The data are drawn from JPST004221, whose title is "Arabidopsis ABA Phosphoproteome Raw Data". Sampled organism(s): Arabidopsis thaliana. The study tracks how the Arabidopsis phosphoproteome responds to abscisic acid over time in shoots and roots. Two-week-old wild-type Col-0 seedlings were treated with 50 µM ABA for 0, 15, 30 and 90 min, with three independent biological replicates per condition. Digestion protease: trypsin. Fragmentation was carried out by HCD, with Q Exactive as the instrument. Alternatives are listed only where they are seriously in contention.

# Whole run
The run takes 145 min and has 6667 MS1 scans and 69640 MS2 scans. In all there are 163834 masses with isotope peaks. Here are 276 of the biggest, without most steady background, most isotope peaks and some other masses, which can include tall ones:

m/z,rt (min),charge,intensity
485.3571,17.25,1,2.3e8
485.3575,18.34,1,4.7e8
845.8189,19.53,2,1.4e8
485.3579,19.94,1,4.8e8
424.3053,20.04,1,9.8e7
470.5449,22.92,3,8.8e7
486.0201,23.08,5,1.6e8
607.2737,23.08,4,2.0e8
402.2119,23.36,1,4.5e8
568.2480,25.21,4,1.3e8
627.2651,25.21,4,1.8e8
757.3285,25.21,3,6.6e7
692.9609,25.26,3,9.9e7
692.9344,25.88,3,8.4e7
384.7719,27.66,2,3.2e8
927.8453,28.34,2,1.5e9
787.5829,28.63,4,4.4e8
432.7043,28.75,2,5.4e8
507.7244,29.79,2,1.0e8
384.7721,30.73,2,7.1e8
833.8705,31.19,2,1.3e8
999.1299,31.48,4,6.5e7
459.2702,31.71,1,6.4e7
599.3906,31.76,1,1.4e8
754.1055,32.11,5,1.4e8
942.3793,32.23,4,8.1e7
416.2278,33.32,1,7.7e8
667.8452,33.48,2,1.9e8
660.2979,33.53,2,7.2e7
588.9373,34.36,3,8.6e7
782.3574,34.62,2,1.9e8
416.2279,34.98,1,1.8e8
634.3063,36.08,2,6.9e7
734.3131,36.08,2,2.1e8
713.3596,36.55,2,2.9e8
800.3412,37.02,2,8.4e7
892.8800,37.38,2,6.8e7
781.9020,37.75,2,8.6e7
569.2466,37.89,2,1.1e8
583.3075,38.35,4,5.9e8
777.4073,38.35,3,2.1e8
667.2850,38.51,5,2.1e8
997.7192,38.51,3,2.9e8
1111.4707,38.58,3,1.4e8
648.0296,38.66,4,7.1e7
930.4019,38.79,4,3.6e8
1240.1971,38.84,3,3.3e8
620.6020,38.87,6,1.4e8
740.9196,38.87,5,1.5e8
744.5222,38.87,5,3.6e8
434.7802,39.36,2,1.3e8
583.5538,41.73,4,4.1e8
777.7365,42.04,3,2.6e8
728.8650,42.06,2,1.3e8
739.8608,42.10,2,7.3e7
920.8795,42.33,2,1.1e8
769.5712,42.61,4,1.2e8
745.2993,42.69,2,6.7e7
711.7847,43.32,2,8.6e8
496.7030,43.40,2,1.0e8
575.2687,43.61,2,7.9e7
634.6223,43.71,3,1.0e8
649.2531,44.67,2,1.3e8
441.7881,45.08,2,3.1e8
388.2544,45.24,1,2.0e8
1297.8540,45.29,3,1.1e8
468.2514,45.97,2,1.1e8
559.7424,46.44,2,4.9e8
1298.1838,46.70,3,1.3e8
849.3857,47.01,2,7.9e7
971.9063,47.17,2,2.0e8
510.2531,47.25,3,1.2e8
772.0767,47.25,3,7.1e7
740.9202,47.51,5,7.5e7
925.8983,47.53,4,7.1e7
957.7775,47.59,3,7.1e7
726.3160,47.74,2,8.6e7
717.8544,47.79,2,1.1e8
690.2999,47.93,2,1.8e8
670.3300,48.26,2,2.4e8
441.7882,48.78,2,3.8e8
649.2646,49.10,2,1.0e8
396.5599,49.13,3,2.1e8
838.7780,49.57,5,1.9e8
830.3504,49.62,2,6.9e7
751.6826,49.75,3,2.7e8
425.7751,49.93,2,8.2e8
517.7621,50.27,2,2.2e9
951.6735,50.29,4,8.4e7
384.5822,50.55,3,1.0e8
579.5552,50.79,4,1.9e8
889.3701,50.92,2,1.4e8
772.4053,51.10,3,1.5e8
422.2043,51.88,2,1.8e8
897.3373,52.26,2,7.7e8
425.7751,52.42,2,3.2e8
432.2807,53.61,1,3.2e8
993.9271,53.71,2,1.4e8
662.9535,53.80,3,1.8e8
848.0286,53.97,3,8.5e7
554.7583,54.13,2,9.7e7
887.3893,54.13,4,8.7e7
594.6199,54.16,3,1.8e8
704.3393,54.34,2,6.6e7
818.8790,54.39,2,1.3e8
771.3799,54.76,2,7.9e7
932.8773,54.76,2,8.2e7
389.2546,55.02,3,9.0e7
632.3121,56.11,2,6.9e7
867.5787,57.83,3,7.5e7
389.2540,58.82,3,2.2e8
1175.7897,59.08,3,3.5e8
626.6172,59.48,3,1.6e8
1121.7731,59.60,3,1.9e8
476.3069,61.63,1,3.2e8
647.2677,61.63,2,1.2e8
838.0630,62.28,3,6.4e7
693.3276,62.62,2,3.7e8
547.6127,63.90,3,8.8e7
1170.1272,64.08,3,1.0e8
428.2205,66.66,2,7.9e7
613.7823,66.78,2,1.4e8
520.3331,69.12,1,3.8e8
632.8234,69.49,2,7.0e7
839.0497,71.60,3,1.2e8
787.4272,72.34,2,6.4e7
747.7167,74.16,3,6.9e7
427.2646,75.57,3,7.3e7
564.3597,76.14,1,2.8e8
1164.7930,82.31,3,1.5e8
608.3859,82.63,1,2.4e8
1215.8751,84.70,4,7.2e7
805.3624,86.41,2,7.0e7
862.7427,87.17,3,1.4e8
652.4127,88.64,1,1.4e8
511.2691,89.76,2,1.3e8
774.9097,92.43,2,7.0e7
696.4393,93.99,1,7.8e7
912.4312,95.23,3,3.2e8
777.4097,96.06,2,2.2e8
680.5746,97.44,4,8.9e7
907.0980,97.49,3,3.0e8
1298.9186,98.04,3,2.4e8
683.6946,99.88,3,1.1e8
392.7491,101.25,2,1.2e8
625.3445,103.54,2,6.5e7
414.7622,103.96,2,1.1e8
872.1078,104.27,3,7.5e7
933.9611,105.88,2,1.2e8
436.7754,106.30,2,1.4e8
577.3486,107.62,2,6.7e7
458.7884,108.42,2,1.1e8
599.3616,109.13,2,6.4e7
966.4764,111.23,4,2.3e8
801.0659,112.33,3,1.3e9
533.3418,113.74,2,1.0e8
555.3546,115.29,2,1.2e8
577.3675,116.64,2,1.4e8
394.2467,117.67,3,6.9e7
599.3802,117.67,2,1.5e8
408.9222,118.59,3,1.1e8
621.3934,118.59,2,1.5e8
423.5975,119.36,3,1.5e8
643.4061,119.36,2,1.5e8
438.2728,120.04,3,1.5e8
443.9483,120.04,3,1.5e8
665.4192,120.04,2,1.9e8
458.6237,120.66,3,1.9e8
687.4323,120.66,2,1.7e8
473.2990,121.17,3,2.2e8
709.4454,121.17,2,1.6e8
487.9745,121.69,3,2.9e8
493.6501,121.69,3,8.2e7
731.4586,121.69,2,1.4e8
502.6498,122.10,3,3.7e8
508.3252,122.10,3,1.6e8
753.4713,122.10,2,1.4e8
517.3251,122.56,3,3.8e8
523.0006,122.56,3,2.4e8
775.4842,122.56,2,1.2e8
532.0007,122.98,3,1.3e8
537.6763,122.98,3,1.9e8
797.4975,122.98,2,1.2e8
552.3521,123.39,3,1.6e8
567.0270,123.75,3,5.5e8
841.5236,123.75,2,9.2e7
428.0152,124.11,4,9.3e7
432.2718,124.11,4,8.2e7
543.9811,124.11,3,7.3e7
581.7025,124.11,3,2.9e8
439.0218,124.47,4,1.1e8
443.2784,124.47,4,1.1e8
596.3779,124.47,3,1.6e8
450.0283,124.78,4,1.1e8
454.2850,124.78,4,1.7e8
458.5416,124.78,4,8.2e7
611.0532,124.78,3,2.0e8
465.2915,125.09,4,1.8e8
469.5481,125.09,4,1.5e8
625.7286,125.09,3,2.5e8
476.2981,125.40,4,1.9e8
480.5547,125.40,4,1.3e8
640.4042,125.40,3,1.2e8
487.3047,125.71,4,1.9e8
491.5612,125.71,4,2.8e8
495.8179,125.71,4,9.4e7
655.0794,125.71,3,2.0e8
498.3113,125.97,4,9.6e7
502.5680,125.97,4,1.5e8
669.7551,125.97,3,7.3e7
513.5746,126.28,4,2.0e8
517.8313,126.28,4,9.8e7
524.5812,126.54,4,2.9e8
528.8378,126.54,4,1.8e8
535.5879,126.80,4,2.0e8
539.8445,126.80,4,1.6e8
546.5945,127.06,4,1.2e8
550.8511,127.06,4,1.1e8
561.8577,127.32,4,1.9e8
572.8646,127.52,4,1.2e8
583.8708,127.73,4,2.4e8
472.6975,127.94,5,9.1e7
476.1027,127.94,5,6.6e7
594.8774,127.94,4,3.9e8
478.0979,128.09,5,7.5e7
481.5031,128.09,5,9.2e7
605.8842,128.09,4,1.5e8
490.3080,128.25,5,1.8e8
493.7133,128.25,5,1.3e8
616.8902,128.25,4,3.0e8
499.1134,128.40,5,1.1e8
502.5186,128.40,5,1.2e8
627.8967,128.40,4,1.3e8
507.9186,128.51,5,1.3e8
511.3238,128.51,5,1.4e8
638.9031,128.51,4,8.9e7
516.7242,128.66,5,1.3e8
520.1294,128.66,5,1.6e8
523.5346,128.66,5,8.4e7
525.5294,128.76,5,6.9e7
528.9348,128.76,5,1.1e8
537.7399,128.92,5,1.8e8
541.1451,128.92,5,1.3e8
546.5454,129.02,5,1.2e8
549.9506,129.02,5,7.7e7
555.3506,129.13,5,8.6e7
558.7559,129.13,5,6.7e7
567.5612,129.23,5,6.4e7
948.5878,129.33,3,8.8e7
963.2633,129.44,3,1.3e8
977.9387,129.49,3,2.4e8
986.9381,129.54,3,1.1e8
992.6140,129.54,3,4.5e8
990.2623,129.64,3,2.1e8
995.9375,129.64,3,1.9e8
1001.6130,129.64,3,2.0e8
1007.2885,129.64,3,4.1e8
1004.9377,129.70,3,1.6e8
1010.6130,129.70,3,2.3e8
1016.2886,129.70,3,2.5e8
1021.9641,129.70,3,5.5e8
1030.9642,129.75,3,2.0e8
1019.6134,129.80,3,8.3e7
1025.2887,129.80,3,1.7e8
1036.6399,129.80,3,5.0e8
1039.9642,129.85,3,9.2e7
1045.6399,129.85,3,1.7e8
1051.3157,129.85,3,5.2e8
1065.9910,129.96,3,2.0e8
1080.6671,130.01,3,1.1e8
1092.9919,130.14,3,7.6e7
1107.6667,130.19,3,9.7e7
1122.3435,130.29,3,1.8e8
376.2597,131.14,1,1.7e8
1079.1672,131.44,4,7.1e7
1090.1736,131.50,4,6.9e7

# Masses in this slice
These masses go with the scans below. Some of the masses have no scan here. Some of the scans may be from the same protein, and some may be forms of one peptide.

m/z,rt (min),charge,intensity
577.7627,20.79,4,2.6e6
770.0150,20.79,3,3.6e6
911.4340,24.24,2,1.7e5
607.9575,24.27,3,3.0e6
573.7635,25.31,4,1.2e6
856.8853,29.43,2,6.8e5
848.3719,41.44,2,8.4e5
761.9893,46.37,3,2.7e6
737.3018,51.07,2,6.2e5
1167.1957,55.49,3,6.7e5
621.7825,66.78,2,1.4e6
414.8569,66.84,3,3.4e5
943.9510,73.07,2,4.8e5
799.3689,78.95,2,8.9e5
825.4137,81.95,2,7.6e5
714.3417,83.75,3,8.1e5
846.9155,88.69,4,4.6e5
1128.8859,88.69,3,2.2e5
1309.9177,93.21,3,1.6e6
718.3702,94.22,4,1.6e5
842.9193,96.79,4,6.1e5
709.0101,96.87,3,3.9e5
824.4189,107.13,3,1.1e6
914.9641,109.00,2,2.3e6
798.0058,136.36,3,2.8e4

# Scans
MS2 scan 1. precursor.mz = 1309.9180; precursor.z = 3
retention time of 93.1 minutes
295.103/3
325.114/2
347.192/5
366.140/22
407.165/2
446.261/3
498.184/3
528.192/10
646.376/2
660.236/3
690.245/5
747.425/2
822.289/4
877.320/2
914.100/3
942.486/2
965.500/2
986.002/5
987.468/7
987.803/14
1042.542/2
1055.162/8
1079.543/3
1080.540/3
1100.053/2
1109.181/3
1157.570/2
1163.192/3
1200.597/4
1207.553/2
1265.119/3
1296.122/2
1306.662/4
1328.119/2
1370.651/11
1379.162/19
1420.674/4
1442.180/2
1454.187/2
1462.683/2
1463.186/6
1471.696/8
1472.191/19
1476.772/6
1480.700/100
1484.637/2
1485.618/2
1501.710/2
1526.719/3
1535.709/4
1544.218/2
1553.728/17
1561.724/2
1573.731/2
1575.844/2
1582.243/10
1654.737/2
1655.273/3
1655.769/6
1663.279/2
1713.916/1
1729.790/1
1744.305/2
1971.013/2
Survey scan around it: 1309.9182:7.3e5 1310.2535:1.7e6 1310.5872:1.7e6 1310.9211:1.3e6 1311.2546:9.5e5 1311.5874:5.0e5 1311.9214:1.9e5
First choice: unknown

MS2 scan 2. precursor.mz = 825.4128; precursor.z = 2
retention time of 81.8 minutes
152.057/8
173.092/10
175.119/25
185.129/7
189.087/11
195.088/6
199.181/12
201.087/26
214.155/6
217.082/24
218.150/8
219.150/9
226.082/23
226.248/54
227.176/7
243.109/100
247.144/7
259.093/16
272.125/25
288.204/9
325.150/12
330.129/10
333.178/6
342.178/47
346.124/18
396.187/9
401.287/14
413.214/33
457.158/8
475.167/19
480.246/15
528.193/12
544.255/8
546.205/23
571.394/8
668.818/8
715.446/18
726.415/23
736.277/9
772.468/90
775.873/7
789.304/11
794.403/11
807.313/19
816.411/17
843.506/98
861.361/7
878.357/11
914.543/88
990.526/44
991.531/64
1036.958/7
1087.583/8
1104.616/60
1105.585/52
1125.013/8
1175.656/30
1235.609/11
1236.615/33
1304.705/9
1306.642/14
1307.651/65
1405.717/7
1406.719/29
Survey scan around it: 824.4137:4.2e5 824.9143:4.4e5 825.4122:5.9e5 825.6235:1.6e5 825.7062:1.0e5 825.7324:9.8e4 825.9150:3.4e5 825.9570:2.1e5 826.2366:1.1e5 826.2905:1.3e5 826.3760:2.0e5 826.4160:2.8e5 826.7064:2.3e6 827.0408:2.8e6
First choice: SEEEAW(kyn)AAGGSGILLR (90%)
From: Photosystem II stability/assembly factor HCF136, chloroplastic (HCF136, O82660)
Peak labels:
175.119 y1 +R
288.204 y2 +L
401.287 y3 +L
571.394 y5 +GI
715.446 y7 +GS
772.468 y8 +G
843.506 y9 +A
914.543 y10 +A
1104.616 y11 +W(kyn)
1175.656 y12 +A
1304.705 y13 +E
217.082 b2 +SE
346.124 b3 +E
475.167 b4 +E
546.205 b5 +A
736.277 b6 +W(kyn)
807.313 b7 +A
878.357 b8 +A
1087.583 y11-NH3
457.158 b4-H2O
528.193 b5-H2O
789.304 b7-H2O
189.087 a2
816.411 parent-H2O^2
173.092 int(EA-CO)
199.181 int(IL-CO)
201.087 int(EA)
227.176 int(IL)
259.093 int(EE)
330.129 int(EEA)

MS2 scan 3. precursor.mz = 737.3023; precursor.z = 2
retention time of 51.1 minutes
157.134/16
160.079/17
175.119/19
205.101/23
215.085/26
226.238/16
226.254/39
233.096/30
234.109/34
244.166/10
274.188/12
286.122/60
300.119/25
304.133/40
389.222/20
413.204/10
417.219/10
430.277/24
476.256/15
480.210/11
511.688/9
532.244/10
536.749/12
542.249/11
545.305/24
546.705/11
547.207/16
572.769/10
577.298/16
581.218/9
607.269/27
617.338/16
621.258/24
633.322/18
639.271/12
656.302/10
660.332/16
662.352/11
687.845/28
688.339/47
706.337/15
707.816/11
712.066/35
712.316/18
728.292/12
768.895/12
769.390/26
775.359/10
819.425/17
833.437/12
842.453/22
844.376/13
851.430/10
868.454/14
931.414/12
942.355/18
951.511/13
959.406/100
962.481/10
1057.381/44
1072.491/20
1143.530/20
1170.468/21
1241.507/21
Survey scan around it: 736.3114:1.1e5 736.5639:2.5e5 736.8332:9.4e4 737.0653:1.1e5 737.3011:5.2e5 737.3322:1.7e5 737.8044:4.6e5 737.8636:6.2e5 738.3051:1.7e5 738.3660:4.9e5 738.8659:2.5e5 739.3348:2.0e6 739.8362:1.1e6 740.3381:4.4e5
First choice: MTAIDS(ph)DDDGVVR (99%)
From: At1g70770 (F15H11.2, Q9S791)
Peak labels:
175.119 y1 +R
274.188 y2 +V
430.277 y4 +GV
545.305 y5 +D
660.332 y6 +D
775.359 y7 +D
942.355 y8 +S(ph)
1057.381 y9 +D
1170.468 y10 +I
1241.507 y11 +A
621.258 y11^2
233.096 b2 +MT
304.133 b3 +A
417.219 b4 +I
532.244 b5 +D
844.376 y8-H3PO4
959.406 y9-H3PO4
480.210 y9-H3PO4^2
1072.491 y10-H3PO4
536.749 y10-H3PO4^2
1143.530 y11-H3PO4
215.085 b2-H2O
286.122 b3-H2O
205.101 a2
389.222 a4
728.292 parent-H2O^2
Probably mixed in: EGNAQGVLVGAASSSQ (2+), giving y2 234.109, y7 607.269, b7 656.302, y8 706.337, b8 769.390, y9 819.425, b9 868.454

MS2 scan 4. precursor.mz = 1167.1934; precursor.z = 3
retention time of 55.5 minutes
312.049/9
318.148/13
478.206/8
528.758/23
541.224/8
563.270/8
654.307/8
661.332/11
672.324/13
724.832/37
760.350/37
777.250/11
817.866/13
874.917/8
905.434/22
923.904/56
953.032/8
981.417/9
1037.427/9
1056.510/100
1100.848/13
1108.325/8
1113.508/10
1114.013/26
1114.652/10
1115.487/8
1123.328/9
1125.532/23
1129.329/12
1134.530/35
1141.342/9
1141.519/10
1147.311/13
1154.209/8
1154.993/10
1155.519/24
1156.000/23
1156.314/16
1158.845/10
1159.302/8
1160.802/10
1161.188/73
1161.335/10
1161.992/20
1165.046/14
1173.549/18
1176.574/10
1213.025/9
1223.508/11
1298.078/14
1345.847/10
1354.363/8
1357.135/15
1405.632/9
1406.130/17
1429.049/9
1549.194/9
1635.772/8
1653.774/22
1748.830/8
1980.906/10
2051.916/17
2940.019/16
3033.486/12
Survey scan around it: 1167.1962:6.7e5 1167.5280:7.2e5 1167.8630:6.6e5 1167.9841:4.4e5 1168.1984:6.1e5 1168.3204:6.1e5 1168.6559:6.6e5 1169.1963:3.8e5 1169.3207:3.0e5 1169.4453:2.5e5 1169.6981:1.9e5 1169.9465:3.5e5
First choice: EATTSSLSQGLTPHQDPDDAPKS(ph)PPNSPNSSTR (90%)
From: Protein LIKE COV 2 (LCV2, Q9C8C1)
Peak labels:
661.332 y6
1056.510 y10
528.758 y10^2
1223.508 y11 +S(ph)
724.832 y13^2 +PK
760.350 y14^2 +A
817.866 y15^2 +D
923.904 y17^2 +PD
981.417 y18^2 +D
1213.025 y22^2
1298.078 y24^2 +GL
1405.632 y26^2 +SQ
1549.194 y29^2 +SSL
1176.574 b12
1653.774 b16
2051.916 b20
1125.532 y11-H3PO4
563.270 y11-H3PO4^2
1748.830 y17-H3PO4
874.917 y17-H3PO4^2
1113.508 y21-H3PO4^2
672.324 b7-H2O
1635.772 b16-H2O
1173.549 b23-H3PO4^2
1134.530 parent-H3PO4^3
1161.188 parent-H2O^3
478.206 int(PHQD)
1114.013 y21-H3PO4^2+i
1406.130 y26^2+i

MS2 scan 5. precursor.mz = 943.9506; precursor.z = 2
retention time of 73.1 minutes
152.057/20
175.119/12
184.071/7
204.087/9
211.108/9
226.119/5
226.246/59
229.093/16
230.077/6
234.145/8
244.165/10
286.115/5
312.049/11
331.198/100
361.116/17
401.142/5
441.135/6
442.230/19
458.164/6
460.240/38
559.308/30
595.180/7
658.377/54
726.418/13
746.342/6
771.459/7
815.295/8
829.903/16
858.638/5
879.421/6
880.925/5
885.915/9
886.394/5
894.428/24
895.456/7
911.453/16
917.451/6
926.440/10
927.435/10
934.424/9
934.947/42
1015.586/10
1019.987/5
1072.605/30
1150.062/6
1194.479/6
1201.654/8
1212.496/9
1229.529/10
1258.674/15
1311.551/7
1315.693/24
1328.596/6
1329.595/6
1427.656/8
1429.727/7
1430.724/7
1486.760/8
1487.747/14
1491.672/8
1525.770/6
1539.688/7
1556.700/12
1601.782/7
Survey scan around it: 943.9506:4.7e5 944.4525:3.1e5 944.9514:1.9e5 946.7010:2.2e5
First choice: NNGN(deam)GNGGEGPFIVVEPSK (95%)
From: Uncharacterized TPR repeat-containing protein At1g05150 (At1g05150, O23052)
Peak labels:
234.145 y2 +SK
331.198 y3 +P
460.240 y4 +E
559.308 y5 +V
658.377 y6 +V
771.459 y7 +I
1015.586 y9 +PF
1072.605 y10 +G
1201.654 y11 +E
1258.674 y12 +G
1315.693 y13 +G
1429.727 y14 +N
1486.760 y15 +G
1601.782 y16 +N(deam)
829.903 y17^2 +G
229.093 b2 +NN
286.115 b3 +G
401.142 b4 +N(deam)
458.164 b5 +G
815.295 b9
1229.529 b13
1328.596 b14 +V
1427.656 b15 +V
1556.700 b16 +E
442.230 y4-H2O
441.135 b5-NH3
1212.496 b13-NH3
1311.551 b14-NH3
1539.688 b16-NH3
934.947 parent-H2O^2
230.077 int(GN(deam)G)
1329.595 b14+i
1430.724 y14+i

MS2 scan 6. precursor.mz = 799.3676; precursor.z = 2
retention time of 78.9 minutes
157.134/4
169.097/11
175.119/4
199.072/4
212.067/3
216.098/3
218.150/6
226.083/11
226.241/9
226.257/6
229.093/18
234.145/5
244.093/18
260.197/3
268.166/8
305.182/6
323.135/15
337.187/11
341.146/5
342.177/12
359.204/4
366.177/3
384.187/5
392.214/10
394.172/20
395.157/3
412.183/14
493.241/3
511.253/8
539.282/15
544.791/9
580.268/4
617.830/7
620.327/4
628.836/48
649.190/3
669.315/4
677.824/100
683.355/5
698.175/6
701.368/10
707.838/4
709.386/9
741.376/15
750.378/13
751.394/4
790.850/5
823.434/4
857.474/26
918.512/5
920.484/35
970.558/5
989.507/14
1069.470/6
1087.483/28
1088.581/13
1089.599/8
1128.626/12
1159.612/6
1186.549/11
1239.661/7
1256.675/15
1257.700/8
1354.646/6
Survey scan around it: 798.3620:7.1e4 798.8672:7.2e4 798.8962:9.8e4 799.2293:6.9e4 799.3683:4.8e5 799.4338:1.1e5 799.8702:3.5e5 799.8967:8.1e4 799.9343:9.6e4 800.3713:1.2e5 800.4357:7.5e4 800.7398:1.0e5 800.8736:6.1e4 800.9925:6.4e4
First choice: ENPAVS(ph)PNGIFSSAK (99%)
From: Protein NTM1-like 9 (NTL9, F4JN35)
Peak labels:
218.150 y2 +AK
305.182 y3 +S
392.214 y4 +S
539.282 y5 +F
709.386 y7 +GI
823.434 y8 +N
920.484 y9 +P
1087.483 y10 +S(ph)
1186.549 y11 +V
1354.646 y13 +PA
677.824 y13^2
244.093 b2 +EN
341.146 b3 +P
412.183 b4 +A
511.253 b5 +V
989.507 y10-H3PO4
1069.470 y10-H2O
1088.581 y11-H3PO4
544.791 y11-H3PO4^2
1159.612 y12-H3PO4
1256.675 y13-H3PO4
628.836 y13-H3PO4^2
669.315 y13-NH3^2
226.083 b2-H2O
323.135 b3-H2O
394.172 b4-H2O
395.157 b4-NH3
493.241 b5-H2O
580.268 b6-H3PO4
216.098 a2
384.187 a4
750.378 parent-H3PO4^2
790.850 parent-NH3^2
169.097 int(PA)
268.166 int(PAV)

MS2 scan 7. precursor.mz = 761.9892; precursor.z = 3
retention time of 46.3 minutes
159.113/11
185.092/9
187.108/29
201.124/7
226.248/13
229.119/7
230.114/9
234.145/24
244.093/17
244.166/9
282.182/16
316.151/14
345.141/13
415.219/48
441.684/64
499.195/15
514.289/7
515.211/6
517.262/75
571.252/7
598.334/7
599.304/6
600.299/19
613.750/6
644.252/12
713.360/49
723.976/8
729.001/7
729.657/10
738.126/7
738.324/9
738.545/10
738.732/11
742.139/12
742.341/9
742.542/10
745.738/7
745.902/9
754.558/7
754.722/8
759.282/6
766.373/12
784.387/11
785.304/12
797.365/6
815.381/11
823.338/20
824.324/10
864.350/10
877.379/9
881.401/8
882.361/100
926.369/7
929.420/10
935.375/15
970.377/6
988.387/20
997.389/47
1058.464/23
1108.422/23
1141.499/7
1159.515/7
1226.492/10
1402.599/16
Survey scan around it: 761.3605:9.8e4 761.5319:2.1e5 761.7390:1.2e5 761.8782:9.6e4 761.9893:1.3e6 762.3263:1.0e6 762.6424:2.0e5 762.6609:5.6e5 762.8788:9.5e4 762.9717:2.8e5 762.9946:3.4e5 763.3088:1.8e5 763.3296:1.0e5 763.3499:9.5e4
First choice: VSIDPSSENETQDPST(ph)PGESK (95%)
From: Transport protein particle (TRAPP) component (TRAPPC6, Q9CAW4)
Peak labels:
234.145 y2 +SK
517.262 y5 +PGE
785.304 y7 +ST(ph)
882.361 y8 +P
441.684 y8^2
997.389 y9 +D
499.195 y9^2
1226.492 y11 +TQ
613.750 y11^2
935.375 y17^2
187.108 b2 +VS
415.219 b4 +ID
599.304 b6 +PS
815.381 b8 +SE
929.420 b9 +N
1058.464 b10 +E
1159.515 b11 +T
1402.599 b13 +QD
600.299 y6-H3PO4
784.387 y8-H3PO4
864.350 y8-H2O
1108.422 y10-NH3
926.369 y17-H2O^2
282.182 b3-H2O
797.365 b8-H2O
1141.499 b11-H2O
159.113 a2
185.092 int(PS)
201.124 int(SI)
229.119 int(ID)
230.114 int(TQ)
244.093 int(EN)
316.151 int(SID)
345.141 int(NET)
515.211 int(PSSEN)
644.252 int(PSSENE)

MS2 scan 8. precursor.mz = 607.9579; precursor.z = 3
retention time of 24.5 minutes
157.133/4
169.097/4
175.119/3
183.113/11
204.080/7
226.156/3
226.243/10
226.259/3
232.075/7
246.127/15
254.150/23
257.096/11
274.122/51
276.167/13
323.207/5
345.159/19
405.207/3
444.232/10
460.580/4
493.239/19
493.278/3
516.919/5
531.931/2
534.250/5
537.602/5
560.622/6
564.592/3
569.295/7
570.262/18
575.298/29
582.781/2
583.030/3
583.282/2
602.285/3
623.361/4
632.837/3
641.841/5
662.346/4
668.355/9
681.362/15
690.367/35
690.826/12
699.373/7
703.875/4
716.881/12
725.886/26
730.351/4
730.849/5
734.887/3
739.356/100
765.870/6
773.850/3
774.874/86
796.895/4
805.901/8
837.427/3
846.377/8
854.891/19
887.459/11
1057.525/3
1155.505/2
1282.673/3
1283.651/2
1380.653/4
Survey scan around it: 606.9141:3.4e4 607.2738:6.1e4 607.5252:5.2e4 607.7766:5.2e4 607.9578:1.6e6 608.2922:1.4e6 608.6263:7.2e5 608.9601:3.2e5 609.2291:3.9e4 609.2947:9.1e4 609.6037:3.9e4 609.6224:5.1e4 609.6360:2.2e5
First choice: IC(cam)APPKTS(ph)PQKEETR (80%) / IC(cam)APPKT(ph)SPQKEETR (20%)
From: Replication factor C subunit 1 (RFC1, Q9C587)
Peak labels under the best match:
175.119 y1 +R
276.167 y2 +T
405.207 y3 +E
534.250 y4 +E
662.346 y5 +K
887.459 y7 +PQ
444.232 y7^2
1155.505 y9 +TS(ph)
1380.653 y11 +PK
690.826 y11^2
739.356 y12^2 +P
493.239 y12^3
774.874 y13^2 +A
516.919 y13^3
854.891 y14^2 +C(cam)
570.262 y14^3
274.122 b2 +IC(cam)
345.159 b3 +A
773.850 b13^2
1057.525 y9-H3PO4
1282.673 y11-H3PO4
641.841 y11-H3PO4^2
690.367 y12-H3PO4^2
730.351 y12-H2O^2
730.849 y12-NH3^2
725.886 y13-H3PO4^2
765.870 y13-H2O^2
805.901 y14-H3PO4^2
846.377 y14-NH3^2
837.427 b8-H3PO4
246.127 a2
575.298 parent-H3PO4^3
602.285 parent-NH3^3
169.097 int(AP)
204.080 int(C(cam)A-CO)
226.156 int(PK)
232.075 int(C(cam)A)
323.207 int(PPK)

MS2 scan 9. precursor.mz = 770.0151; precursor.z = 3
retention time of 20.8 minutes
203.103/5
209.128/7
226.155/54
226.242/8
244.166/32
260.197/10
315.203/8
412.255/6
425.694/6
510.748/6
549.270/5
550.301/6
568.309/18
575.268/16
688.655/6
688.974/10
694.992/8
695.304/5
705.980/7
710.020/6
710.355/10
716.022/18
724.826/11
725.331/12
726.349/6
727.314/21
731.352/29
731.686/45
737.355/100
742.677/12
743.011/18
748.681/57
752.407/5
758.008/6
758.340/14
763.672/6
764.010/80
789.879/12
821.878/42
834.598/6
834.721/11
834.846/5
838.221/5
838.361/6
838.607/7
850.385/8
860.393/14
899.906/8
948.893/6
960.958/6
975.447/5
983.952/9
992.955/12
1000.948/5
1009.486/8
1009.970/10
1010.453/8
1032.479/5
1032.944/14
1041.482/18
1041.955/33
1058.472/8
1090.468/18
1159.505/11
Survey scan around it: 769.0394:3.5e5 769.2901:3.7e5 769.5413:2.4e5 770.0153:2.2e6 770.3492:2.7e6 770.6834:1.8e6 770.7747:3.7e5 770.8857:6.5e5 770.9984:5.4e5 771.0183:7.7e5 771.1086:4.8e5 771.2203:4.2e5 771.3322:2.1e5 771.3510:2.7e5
First choice: KPSVSS(ph)PTREPSDSSHSM(ox)APK (75%) / KPSVS(ph)SPTREPSDSSHSM(ox)APK (20%)
From: DUF21 domain-containing protein At1g47330 (CBSDUF7, Q8RY60)
Peak labels under the best match:
244.166 y2 +PK
315.203 y3 +A
549.270 y5 +SM(ox)
860.393 y8 +SSH
1159.505 y11 +PSD
821.878 y15^2
948.893 y17^2 +SS(ph)
1090.468 y20^2 +PSV
727.314 y20^3
226.155 b2 +KP
412.255 b4 +SV
510.748 b9^2
575.268 b10^2 +E
724.826 b13^2 +PSD
1032.944 b19^2
789.879 y15-CH4SO^2
899.906 y17-H3PO4^2
992.955 y19-H3PO4^2
1041.482 y20-H3PO4^2
1058.472 y20-CH4SO^2
209.128 b2-NH3
568.309 b6-H3PO4
983.952 b19-H3PO4^2
1032.479 b20-H3PO4^2
737.355 parent-H3PO4^3
748.681 parent-CH4SO^3
764.010 parent-H2O^3
725.331 b13^2+i

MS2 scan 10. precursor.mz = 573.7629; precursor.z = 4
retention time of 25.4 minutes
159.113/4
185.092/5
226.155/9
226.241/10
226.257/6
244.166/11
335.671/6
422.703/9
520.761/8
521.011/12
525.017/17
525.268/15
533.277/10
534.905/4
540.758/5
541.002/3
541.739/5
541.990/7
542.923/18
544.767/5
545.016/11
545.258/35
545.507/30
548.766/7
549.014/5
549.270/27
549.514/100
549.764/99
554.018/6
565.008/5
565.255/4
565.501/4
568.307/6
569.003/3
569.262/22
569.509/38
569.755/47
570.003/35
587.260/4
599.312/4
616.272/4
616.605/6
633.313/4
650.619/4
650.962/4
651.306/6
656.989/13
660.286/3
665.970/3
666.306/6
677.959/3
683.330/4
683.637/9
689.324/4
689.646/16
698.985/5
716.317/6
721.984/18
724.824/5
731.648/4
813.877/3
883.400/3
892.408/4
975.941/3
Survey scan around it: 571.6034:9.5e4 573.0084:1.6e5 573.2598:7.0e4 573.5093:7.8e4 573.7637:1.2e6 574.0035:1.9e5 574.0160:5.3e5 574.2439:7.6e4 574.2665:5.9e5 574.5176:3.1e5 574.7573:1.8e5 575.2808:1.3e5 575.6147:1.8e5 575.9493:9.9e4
First choice: KPSVSS(ph)PTREPSDSSHSMAPK (50%) / KPS(ph)VSSPTREPSDSSHSMAPK (20%) / KPSVS(ph)SPTREPSDSSHSMAPK (15%) / something else (15%)
From: DUF21 domain-containing protein At1g47330 (CBSDUF7, Q8RY60)
Peak labels under the best match:
244.166 y2 +PK
533.277 y5 +SMA
335.671 y6^2 +H
422.703 y8^2 +SS
813.877 y15^2
542.923 y15^3
721.984 y20^3
541.739 y20^4
226.155 b2 +KP
724.824 b13^2
587.260 b16^3 +SSH
616.272 b17^3 +S
683.637 b19^3 +MA
568.307 b6-H3PO4
716.317 b13-NH3^2
549.270 parent-H3PO4^4
569.262 parent-H2O^4
569.509 parent-NH3^4
541.990 y20^4+i
569.755 parent-NH3^4+i
570.003 parent-NH3^4+2i
616.605 b17^3+i

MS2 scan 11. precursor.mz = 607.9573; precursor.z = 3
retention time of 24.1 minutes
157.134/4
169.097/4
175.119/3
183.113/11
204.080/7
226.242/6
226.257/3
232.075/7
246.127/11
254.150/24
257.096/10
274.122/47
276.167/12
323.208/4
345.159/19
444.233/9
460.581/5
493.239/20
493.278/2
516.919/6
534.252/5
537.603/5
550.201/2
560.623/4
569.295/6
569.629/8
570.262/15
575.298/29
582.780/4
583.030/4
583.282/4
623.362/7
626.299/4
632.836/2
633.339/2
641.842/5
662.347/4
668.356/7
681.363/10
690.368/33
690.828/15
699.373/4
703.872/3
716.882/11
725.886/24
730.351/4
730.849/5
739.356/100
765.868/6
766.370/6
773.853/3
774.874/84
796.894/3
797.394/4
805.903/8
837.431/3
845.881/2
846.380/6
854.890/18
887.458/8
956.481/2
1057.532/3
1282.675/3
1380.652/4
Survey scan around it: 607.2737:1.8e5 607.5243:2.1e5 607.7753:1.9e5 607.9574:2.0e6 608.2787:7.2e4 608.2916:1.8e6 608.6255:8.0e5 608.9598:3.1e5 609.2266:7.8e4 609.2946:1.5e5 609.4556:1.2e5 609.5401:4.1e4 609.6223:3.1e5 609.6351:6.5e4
First choice: IC(cam)APPKTS(ph)PQKEETR (90%) / IC(cam)APPKT(ph)SPQKEETR (5%)
From: Replication factor C subunit 1 (RFC1, Q9C587)
Peak labels under the best match:
175.119 y1 +R
276.167 y2 +T
534.252 y4 +EE
662.347 y5 +K
887.458 y7 +PQ
444.233 y7^2
1380.652 y11
690.828 y11^2
739.356 y12^2 +P
493.239 y12^3
774.874 y13^2 +A
516.919 y13^3
854.890 y14^2 +C(cam)
570.262 y14^3
274.122 b2 +IC(cam)
345.159 b3 +A
773.853 b13^2
956.481 y8-H3PO4
1057.532 y9-H3PO4
1282.675 y11-H3PO4
641.842 y11-H3PO4^2
690.368 y12-H3PO4^2
730.351 y12-H2O^2
730.849 y12-NH3^2
725.886 y13-H3PO4^2
765.868 y13-H2O^2
805.903 y14-H3PO4^2
845.881 y14-H2O^2
846.380 y14-NH3^2
837.431 b8-H3PO4
246.127 a2
575.298 parent-H3PO4^3
169.097 int(AP)
204.080 int(C(cam)A-CO)
232.075 int(C(cam)A)
323.208 int(PPK)
766.370 y13-H2O^2+i

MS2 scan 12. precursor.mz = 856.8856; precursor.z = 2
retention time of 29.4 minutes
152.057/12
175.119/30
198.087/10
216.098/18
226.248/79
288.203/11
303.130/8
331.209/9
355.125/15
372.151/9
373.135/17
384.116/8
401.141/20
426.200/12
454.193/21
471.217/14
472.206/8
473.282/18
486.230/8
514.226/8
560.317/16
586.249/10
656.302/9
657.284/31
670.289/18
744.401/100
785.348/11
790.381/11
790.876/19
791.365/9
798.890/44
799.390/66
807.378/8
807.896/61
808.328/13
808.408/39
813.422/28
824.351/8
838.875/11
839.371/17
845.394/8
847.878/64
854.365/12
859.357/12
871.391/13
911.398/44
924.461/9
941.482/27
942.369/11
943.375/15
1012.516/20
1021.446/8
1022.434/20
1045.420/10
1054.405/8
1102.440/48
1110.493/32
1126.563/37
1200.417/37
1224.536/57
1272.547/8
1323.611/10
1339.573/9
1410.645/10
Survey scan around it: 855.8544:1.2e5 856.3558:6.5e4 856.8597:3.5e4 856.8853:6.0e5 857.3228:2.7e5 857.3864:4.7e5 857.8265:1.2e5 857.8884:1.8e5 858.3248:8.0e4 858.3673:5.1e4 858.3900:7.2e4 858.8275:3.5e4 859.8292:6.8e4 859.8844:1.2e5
First choice: QSSSVNAQS(ph)PSSGQLR (98%)
From: Dof zinc finger protein DOF1.1 (DOF1.1, Q8L9V6)
Peak labels:
175.119 y1 +R
288.203 y2 +L
473.282 y4 +GQ
560.317 y5 +S
744.401 y7 +PS
911.398 y8 +S(ph)
1110.493 y10 +AQ
1224.536 y11 +N
1323.611 y12 +V
1410.645 y13 +S
216.098 b2 +QS
303.130 b3 +S
813.422 y8-H3PO4
941.482 y9-H3PO4
1021.446 y9-H2O
1022.434 y9-NH3
1012.516 y10-H3PO4
1126.563 y11-H3PO4
198.087 b2-H2O
372.151 b4-H2O
373.135 b4-NH3
471.217 b5-H2O
472.206 b5-NH3
586.249 b6-NH3
656.302 b7-H2O
657.284 b7-NH3
785.348 b8-NH3
871.391 b9-H3PO4
807.896 parent-H3PO4^2
847.878 parent-H2O^2

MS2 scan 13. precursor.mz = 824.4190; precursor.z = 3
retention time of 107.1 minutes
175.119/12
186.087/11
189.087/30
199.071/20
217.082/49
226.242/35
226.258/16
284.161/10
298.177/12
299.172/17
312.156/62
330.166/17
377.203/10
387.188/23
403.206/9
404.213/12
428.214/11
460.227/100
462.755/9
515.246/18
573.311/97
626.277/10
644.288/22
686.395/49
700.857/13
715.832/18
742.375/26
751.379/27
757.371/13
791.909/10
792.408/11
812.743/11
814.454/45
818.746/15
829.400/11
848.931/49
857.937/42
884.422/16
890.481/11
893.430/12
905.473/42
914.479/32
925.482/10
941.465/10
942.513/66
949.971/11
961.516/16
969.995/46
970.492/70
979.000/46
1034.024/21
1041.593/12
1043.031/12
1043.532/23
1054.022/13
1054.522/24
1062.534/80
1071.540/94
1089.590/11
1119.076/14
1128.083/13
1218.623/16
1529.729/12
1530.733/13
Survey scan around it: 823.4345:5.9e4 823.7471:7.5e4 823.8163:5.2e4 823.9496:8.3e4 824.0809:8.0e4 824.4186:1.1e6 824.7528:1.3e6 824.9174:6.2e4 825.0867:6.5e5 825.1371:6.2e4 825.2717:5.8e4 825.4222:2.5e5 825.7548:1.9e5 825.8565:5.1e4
First choice: unknown

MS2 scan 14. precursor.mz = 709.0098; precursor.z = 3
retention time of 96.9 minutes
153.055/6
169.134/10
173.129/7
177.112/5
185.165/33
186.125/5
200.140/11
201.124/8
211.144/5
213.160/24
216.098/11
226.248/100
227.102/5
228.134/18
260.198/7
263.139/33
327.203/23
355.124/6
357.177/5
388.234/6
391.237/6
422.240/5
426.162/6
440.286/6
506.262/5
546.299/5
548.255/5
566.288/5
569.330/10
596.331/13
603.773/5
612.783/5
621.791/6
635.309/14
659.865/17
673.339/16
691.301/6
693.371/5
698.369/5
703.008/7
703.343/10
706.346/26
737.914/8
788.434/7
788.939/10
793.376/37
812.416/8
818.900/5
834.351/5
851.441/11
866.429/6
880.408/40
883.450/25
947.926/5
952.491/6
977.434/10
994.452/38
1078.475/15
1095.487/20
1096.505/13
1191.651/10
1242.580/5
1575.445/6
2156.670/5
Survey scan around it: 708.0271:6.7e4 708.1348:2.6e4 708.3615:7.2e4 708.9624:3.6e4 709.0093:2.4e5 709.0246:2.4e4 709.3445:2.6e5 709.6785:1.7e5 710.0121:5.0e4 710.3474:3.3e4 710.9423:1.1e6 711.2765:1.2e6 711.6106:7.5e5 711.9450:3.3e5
First choice: VLNLEEGGAFTNSSAEDMLK (99%)
From: Peroxiredoxin-2E, chloroplastic (PRXIIE, Q949U7)
Peak labels:
260.198 y2 +LK
391.237 y3 +M
506.262 y4 +D
635.309 y5 +E
706.346 y6 +A
793.376 y7 +S
880.408 y8 +S
994.452 y9 +N
1095.487 y10 +T
548.255 y10^2
1242.580 y11 +F
621.791 y11^2
213.160 b2 +VL
327.203 b3 +N
440.286 b4 +L
569.330 b5 +E
698.369 b6 +E
812.416 b8 +GG
883.450 b9 +A
977.434 y9-NH3
1078.475 y10-NH3
612.783 y11-H2O^2
947.926 y18-H2O^2
866.429 b9-NH3
185.165 a2
703.008 parent-H2O^3
703.343 parent-NH3^3
200.140 int(LN-CO)
216.098 int(TN)
228.134 int(LN)
357.177 int(NLE)

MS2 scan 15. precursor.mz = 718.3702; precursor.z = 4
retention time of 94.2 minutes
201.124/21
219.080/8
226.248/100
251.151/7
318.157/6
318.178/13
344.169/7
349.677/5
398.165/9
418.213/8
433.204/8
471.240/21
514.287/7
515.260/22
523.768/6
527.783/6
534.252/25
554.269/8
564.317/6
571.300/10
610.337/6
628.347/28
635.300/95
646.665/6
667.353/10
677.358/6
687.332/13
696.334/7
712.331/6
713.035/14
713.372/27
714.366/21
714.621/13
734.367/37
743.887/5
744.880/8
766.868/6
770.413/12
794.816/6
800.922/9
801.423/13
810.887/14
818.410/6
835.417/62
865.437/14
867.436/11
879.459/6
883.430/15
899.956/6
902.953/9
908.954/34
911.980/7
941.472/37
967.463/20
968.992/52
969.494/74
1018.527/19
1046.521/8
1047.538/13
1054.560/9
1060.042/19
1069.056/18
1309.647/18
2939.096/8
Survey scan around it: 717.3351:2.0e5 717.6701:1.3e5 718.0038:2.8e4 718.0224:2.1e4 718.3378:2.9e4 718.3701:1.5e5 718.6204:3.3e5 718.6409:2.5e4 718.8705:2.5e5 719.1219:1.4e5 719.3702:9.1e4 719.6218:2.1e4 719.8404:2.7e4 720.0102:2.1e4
First choice: YTIHLPTDISEIRPGQDVTVTTDNGK (99%)
From: Aconitate hydratase 3, mitochondrial (ACO3, Q9SIB9)
Peak labels:
318.178 y3 +NGK
433.204 y4 +D
534.252 y5 +T
635.300 y6 +T
318.157 y6^2
734.367 y7 +V
835.417 y8 +T
418.213 y8^2
800.922 y15^2
865.437 y16^2 +E
908.954 y17^2 +S
515.260 b4
628.347 b5 +L
941.472 b8 +PTD
471.240 b8^2
1054.560 b9 +I
527.783 b9^2
571.300 b10^2 +S
770.413 b13^2 +EIR
968.992 b17^2
1018.527 b18^2 +V
1069.056 b19^2 +T
713.035 b19^3
899.956 y17-H2O^2
610.337 b5-H2O
1060.042 b19-H2O^2
201.124 int(IS)
251.151 int(IH)
398.165 int(PGQD)
713.372 b19^3+i
801.423 y15^2+i
969.494 b17^2+i

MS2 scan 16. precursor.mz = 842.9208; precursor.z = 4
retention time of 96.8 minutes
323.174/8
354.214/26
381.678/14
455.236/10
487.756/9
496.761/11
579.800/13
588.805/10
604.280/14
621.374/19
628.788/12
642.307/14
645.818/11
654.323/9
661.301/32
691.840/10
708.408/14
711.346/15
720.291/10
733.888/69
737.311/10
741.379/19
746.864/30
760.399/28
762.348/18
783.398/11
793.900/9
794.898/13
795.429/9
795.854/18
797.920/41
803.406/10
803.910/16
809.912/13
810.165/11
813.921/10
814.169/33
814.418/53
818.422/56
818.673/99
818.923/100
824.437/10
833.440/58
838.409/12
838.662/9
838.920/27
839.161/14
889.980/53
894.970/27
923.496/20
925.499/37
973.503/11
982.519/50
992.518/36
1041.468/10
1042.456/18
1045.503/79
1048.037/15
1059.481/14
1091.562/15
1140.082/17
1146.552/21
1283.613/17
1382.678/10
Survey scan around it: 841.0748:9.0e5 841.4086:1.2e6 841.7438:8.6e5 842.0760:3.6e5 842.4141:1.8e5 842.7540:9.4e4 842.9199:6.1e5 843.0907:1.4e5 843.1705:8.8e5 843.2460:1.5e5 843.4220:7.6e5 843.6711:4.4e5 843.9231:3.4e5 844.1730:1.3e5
First choice: KPQPGLSSQS(ph)PSMNALALVVHTPSVTGGGGSGNR (95%)
From: Trihelix transcription factor ASIL1 (ASIL1, Q9SYG2)
Peak labels:
604.280 y7
661.301 y8 +G
762.348 y9 +T
381.678 y9^2
1045.503 y12 +PSV
1146.552 y13 +T
1283.613 y14 +H
642.307 y14^2
1382.678 y15 +V
691.840 y15^2
741.379 y16^2 +V
797.920 y17^2 +L
833.440 y18^2 +A
889.980 y19^2 +L
925.499 y20^2 +A
982.519 y21^2 +N
1048.037 y22^2 +M
1091.562 y23^2 +S
1140.082 y24^2 +P
354.214 b3 +KPQ
621.374 b6 +PGL
708.408 b7 +S
795.429 b8 +S
923.496 b9 +Q
795.854 b15^2
824.437 y18-H2O^2
992.518 b10-H3PO4
496.761 b10-H3PO4^2
588.805 b12-H3PO4^2
628.788 b12-H2O^2
654.323 b13-H3PO4^2
711.346 b14-H3PO4^2
746.864 b15-H3PO4^2
803.406 b16-H3PO4^2
838.920 b17-H3PO4^2
818.422 parent-H3PO4^4
838.409 parent-H2O^4
838.662 parent-NH3^4
323.174 int(PQP)
803.910 b16-H3PO4^2+i
818.673 parent-H3PO4^4+i
818.923 parent-H3PO4^4+2i

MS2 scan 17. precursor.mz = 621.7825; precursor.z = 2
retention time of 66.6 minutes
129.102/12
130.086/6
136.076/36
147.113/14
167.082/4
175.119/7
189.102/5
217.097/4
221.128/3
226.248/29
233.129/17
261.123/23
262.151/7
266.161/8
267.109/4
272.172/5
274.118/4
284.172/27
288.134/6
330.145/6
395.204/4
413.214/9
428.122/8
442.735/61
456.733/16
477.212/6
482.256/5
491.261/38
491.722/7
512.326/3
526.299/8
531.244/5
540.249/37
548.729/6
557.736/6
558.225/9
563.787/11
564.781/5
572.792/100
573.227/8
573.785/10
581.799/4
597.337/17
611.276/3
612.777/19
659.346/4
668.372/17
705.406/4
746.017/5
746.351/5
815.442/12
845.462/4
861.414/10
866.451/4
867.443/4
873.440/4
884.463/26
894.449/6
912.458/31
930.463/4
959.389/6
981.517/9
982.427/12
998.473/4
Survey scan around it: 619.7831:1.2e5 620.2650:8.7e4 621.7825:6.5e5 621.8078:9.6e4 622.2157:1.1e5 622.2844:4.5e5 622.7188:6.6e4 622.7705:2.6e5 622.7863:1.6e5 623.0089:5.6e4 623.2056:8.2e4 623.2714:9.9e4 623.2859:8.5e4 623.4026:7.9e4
First choice: YPS(ph)FAALEHK (99%)
From: Probable cyclic nucleotide-gated ion channel 20, chloroplastic (CNGC20, Q9LD37)
Peak labels:
147.113 y1 +K
284.172 y2 +H
413.214 y3 +E
526.299 y4 +L
597.337 y5 +A
668.372 y6 +A
815.442 y7 +F
491.722 y8^2 +S(ph)
540.249 y9^2 +P
261.123 b2 +YP
428.122 b3 +S(ph)
959.389 b8
548.729 b9^2 +H
129.102 y1-H2O
130.086 y1-NH3
266.161 y2-H2O
395.204 y3-H2O
884.463 y8-H3PO4
442.735 y8-H3PO4^2
981.517 y9-H3PO4
491.261 y9-H3PO4^2
531.244 y9-H2O^2
330.145 b3-H3PO4
477.212 b4-H3PO4
861.414 b8-H3PO4
998.473 b9-H3PO4
233.129 a2
572.792 parent-H3PO4^2
612.777 parent-H2O^2
267.109 int(EH)
136.076 immonium Y

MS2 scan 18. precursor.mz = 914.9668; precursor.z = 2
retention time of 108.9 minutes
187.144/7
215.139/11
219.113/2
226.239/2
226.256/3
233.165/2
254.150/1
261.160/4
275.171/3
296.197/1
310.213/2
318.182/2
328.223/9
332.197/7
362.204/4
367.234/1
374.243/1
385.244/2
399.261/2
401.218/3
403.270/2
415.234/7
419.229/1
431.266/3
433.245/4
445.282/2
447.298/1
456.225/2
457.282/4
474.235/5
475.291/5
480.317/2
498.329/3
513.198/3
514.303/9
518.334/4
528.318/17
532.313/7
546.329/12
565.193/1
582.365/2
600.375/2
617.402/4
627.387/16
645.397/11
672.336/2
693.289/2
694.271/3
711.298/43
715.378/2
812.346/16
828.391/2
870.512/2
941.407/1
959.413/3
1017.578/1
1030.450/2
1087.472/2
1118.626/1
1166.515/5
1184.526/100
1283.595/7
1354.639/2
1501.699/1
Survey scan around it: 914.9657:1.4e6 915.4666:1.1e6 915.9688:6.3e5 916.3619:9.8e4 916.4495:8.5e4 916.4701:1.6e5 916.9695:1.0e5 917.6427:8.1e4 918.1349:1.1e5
First choice: TILFAVPGAFTPTC(triox)SQK (90%)
From: Peroxiredoxin-2E, chloroplastic (PRXIIE, Q949U7)
Peak labels:
275.171 y2 +QK
362.204 y3 +S
513.198 y4 +C(triox)
711.298 y6 +PT
812.346 y7 +T
959.413 y8 +F
1030.450 y9 +A
1087.472 y10 +G
1184.526 y11 +P
1283.595 y12 +V
1354.639 y13 +A
1501.699 y14 +F
215.139 b2 +TI
328.223 b3 +L
475.291 b4 +F
546.329 b5 +A
645.397 b6 +V
870.512 b9 +PGA
1017.578 b10 +F
1118.626 b11 +T
693.289 y6-H2O
694.271 y6-NH3
941.407 y8-H2O
1166.515 y11-H2O
310.213 b3-H2O
457.282 b4-H2O
528.318 b5-H2O
627.387 b6-H2O
187.144 a2
447.298 a4
518.334 a5
617.402 a6
219.113 int(FA)
233.165 int(LF-CO)
254.150 int(VPG)
261.160 int(LF)
318.182 int(FAV)
332.197 int(LFA)
374.243 int(ILF)
415.234 int(FAVP)
431.266 int(LFAV)
445.282 int(ILFA)
474.235 int(PGAFT)
565.193 int(PTC(triox)SQ)

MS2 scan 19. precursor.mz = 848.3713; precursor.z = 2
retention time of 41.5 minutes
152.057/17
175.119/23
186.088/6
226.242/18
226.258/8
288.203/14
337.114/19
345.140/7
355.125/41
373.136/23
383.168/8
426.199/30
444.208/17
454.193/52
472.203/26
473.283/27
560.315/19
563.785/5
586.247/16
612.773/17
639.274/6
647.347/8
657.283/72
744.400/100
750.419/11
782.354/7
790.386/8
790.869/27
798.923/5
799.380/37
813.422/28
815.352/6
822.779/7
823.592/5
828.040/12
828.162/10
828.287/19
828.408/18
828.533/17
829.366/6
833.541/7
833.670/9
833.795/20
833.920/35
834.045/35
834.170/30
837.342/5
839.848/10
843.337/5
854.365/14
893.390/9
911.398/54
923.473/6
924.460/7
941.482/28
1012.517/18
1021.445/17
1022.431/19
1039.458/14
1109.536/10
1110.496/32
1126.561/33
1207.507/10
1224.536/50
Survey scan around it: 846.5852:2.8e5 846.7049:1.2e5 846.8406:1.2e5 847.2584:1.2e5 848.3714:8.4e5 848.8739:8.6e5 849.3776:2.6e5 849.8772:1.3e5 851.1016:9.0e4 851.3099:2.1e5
Against scan 12, the neutral mass is about 17.03 Da lighter. Shared peaks include scan 12's y1, y2, y4, y5, y7, y8, y10 and y11.
First choice: (pyro)-QSSSVNAQS(ph)PSSGQLR (99%)
From: Dof zinc finger protein DOF1.1 (DOF1.1, Q8L9V6)
Peak labels:
175.119 y1 +R
288.203 y2 +L
473.283 y4 +GQ
560.315 y5 +S
647.347 y6 +S
744.400 y7 +P
911.398 y8 +S(ph)
1039.458 y9 +Q
1110.496 y10 +A
1224.536 y11 +N
612.773 y11^2
373.136 b4
472.203 b5 +V
586.247 b6 +N
657.283 b7 +A
813.422 y8-H3PO4
893.390 y8-H2O
941.482 y9-H3PO4
1021.445 y9-H2O
1022.431 y9-NH3
1012.517 y10-H3PO4
1126.561 y11-H3PO4
1207.507 y11-NH3
563.785 y11-H3PO4^2
355.125 b4-H2O
454.193 b5-H2O
639.274 b7-H2O
854.365 b9-H3PO4
345.140 a4
444.208 a5
799.380 parent-H3PO4^2
186.088 int(NA)

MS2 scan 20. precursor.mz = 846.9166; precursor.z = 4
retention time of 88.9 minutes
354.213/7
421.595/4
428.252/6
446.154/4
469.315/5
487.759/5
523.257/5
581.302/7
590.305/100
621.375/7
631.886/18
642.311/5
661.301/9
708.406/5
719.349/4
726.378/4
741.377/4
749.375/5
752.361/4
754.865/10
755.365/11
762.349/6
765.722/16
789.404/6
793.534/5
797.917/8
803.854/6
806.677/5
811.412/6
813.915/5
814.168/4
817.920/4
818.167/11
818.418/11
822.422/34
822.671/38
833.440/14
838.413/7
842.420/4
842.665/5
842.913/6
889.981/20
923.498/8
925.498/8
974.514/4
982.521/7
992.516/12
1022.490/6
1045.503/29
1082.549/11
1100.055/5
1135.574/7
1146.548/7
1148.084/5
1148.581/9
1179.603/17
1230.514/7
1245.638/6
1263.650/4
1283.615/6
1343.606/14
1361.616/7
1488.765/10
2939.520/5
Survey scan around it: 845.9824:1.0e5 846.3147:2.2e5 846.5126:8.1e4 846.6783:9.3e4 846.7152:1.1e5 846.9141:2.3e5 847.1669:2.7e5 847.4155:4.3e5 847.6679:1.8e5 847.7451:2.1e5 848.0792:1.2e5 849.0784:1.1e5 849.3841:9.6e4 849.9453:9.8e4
Compared with scan 16, this peptide measures about 15.98 Da heavier. The peaks in common include that scan's y14, y14^2, y16^2, y17^2, y18^2, y19^2, y20^2 and y21^2. Moved by the same mass, divided by the ion's charge: scan 16's b15^2 to 803.854, y24^2 to 1148.084.
First choice: KPQPGLSSQS(ph)PSM(ox)NALALVVHTPSVTGGGGSGNR (85%) / something else (15%)
From: Trihelix transcription factor ASIL1 (ASIL1, Q9SYG2)
Peak labels:
661.301 y8
762.349 y9 +T
1045.503 y12 +PSV
523.257 y12^2
1146.548 y13 +T
1283.615 y14 +H
642.311 y14^2
741.377 y16^2 +VV
797.917 y17^2 +L
833.440 y18^2 +A
889.981 y19^2 +L
925.498 y20^2 +A
982.521 y21^2 +N
1148.084 y24^2 +PSM(ox)
765.722 y24^3
354.213 b3 +KPQ
621.375 b6 +PGL
708.406 b7 +S
923.498 b9 +SQ
803.854 b15^2
789.404 y17-NH3^2
992.516 b10-H3PO4
719.349 b14-H3PO4^2
754.865 b15-H3PO4^2
811.412 b16-H3PO4^2
822.422 parent-H3PO4^4
842.420 parent-H2O^4
842.665 parent-NH3^4
755.365 b15-H3PO4^2+i
822.671 parent-H3PO4^4+i
842.913 parent-NH3^4+i
1148.581 y24^2+i

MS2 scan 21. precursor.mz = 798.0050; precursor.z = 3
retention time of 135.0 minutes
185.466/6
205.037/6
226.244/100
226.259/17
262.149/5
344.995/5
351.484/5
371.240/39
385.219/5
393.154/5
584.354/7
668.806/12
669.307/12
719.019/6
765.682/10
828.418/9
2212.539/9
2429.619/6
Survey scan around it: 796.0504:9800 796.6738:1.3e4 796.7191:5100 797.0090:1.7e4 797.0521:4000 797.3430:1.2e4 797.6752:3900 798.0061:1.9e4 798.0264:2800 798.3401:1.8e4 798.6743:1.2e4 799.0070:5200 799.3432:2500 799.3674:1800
First choice: no peptide assigned

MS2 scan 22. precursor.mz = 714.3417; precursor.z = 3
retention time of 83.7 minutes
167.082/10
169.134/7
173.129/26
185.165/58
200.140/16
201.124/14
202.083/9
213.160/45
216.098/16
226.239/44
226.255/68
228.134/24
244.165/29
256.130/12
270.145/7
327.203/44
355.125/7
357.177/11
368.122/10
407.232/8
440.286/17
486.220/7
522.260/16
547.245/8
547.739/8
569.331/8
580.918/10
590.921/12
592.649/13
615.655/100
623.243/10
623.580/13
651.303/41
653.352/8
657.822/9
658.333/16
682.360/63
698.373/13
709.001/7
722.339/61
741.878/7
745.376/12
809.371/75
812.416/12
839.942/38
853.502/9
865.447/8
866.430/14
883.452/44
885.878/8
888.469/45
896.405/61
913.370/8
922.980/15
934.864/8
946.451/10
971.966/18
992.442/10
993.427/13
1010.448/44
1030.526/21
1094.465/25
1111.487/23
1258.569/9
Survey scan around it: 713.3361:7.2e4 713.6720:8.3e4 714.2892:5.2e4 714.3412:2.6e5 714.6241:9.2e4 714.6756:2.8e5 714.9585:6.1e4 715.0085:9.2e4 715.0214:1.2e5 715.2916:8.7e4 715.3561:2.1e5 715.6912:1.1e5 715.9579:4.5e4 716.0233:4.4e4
Relative to scan 14, the neutral mass is about 16.00 Da heavier. The peaks in common include scan 14's b2, b3, b4, b5, b6, b8 and b9. Shifted by that mass: scan 14's y3 to 407.232, y4 to 522.260, y5 to 651.303, y6 to 722.339, y7 to 809.371.
First choice: VLNLEEGGAFTNSSAEDM(ox)LK (99%)
From: Peroxiredoxin-2E, chloroplastic (PRXIIE, Q949U7)
Peak labels:
407.232 y3 +M(ox)LK
522.260 y4 +D
651.303 y5 +E
722.339 y6 +A
809.371 y7 +S
896.405 y8 +S
1010.448 y9 +N
1111.487 y10 +T
1258.569 y11 +F
213.160 b2 +VL
327.203 b3 +N
440.286 b4 +L
569.331 b5 +E
698.373 b6 +E
812.416 b8 +GG
883.452 b9 +A
1030.526 b10 +F
745.376 y7-CH4SO
946.451 y9-CH4SO
992.442 y9-H2O
993.427 y9-NH3
1094.465 y10-NH3
547.245 y10-H2O^2
547.739 y10-NH3^2
865.447 b9-H2O
866.430 b9-NH3
185.165 a2
200.140 int(LN-CO)
202.083 int(NS)
216.098 int(TN)
228.134 int(LN)
357.177 int(NLE)
486.220 int(NLEE)

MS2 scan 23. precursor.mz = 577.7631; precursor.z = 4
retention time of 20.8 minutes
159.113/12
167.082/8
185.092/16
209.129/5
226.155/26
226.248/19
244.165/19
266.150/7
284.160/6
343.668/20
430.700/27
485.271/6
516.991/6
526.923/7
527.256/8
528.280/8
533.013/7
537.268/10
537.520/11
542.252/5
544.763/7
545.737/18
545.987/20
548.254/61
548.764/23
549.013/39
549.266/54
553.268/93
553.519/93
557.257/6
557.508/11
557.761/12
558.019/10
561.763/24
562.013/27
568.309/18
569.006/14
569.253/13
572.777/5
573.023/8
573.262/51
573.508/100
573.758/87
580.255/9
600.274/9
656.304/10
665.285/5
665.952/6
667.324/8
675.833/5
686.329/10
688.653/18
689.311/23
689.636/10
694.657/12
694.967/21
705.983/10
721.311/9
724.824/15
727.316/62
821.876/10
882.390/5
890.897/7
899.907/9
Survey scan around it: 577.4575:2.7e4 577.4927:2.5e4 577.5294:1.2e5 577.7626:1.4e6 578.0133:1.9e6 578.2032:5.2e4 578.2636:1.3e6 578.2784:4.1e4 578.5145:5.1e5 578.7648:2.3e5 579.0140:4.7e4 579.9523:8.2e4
First choice: KPSVSS(ph)PTREPSDSSHSM(ox)APK (65%) / KPSVS(ph)SPTREPSDSSHSM(ox)APK (20%) / KPS(ph)VSSPTREPSDSSHSM(ox)APK (10%)
From: DUF21 domain-containing protein At1g47330 (CBSDUF7, Q8RY60)
Peak labels under the best match:
244.165 y2 +PK
549.266 y5 +SM(ox)A
686.329 y6 +H
343.668 y6^2
430.700 y8^2 +SS
580.255 y11^2 +PSD
821.876 y15^2
548.254 y15^3
665.952 y18^3 +VSS(ph)
694.967 y19^3 +S
727.316 y20^3 +P
545.737 y20^4
226.155 b2 +KP
724.824 b13^2
665.285 b18^3
721.311 b20^3 +AP
485.271 y5-CH4SO
899.907 y17-H3PO4^2
209.129 b2-NH3
568.309 b6-H3PO4
675.833 b13-H3PO4^2
553.268 parent-H3PO4^4
561.763 parent-CH4SO^4
573.262 parent-H2O^4
573.508 parent-NH3^4
167.082 int(PS-H2O)
185.092 int(PS)
266.150 int(PSV-H2O)
284.160 int(PSV)
545.987 y20^4+i
553.519 parent-H3PO4^4+i
562.013 parent-CH4SO^4+i
573.758 parent-NH3^4+i

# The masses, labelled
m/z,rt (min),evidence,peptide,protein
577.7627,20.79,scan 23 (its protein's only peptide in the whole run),KPSVSS(ph)PTREPSDSSHSM(ox)APK (site uncertain),CBSDUF7 (rests on one peptide)
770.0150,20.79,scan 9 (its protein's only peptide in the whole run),KPSVSS(ph)PTREPSDSSHSM(ox)APK (site uncertain),CBSDUF7 (rests on one peptide)
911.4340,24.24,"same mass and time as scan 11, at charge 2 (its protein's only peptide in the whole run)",IC(cam)APPKTS(ph)PQKEETR (site uncertain),RFC1 (rests on one peptide)
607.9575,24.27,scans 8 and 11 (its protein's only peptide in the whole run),IC(cam)APPKTS(ph)PQKEETR (site uncertain),RFC1 (rests on one peptide)
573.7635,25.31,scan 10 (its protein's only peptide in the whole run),KPSVSS(ph)PTREPSDSSHSMAPK (site uncertain),CBSDUF7 (rests on one peptide)
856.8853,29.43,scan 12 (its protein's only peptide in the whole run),QSSSVNAQS(ph)PSSGQLR,DOF1.1 (rests on one peptide)
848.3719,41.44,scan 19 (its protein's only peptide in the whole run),(pyro)-QSSSVNAQS(ph)PSSGQLR,DOF1.1 (rests on one peptide)
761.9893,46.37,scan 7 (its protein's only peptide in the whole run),VSIDPSSENETQDPST(ph)PGESK,TRAPPC6 (rests on one peptide)
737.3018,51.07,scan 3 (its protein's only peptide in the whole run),MTAIDS(ph)DDDGVVR,F15H11.2 (rests on one peptide)
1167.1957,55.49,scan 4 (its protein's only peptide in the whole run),EATTSSLSQGLTPHQDPDDAPKS(ph)PPNSPNSSTR,LCV2 (rests on one peptide)
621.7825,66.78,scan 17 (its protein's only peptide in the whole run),YPS(ph)FAALEHK,CNGC20 (rests on one peptide)
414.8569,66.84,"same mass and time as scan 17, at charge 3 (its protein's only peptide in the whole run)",YPS(ph)FAALEHK,CNGC20 (rests on one peptide)
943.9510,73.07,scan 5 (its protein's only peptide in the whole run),NNGN(deam)GNGGEGPFIVVEPSK,At1g05150 (rests on one peptide)
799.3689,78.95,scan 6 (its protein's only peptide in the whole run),ENPAVS(ph)PNGIFSSAK,NTL9 (rests on one peptide)
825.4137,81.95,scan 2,SEEEAW(kyn)AAGGSGILLR,HCF136
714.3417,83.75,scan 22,VLNLEEGGAFTNSSAEDM(ox)LK,PRXIIE
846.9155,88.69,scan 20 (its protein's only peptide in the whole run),KPQPGLSSQS(ph)PSM(ox)NALALVVHTPSVTGGGGSGNR,ASIL1 (rests on one peptide)
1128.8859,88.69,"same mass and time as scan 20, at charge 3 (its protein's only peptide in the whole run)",KPQPGLSSQS(ph)PSM(ox)NALALVVHTPSVTGGGGSGNR,ASIL1 (rests on one peptide)
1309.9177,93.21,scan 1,no label,-
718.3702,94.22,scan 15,YTIHLPTDISEIRPGQDVTVTTDNGK,ACO3
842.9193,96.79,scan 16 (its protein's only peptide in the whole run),KPQPGLSSQS(ph)PSMNALALVVHTPSVTGGGGSGNR,ASIL1 (rests on one peptide)
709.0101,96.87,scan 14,VLNLEEGGAFTNSSAEDMLK,PRXIIE
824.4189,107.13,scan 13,no label,-
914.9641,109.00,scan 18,TILFAVPGAFTPTC(triox)SQK,PRXIIE
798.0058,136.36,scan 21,no label,-

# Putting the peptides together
- Scans 14, 18 and 22: 2 peptides of Peroxiredoxin-2E, chloroplastic (PRXIIE, Q949U7). These scans cover residues 108-124 and 213-232 of its 234 residues.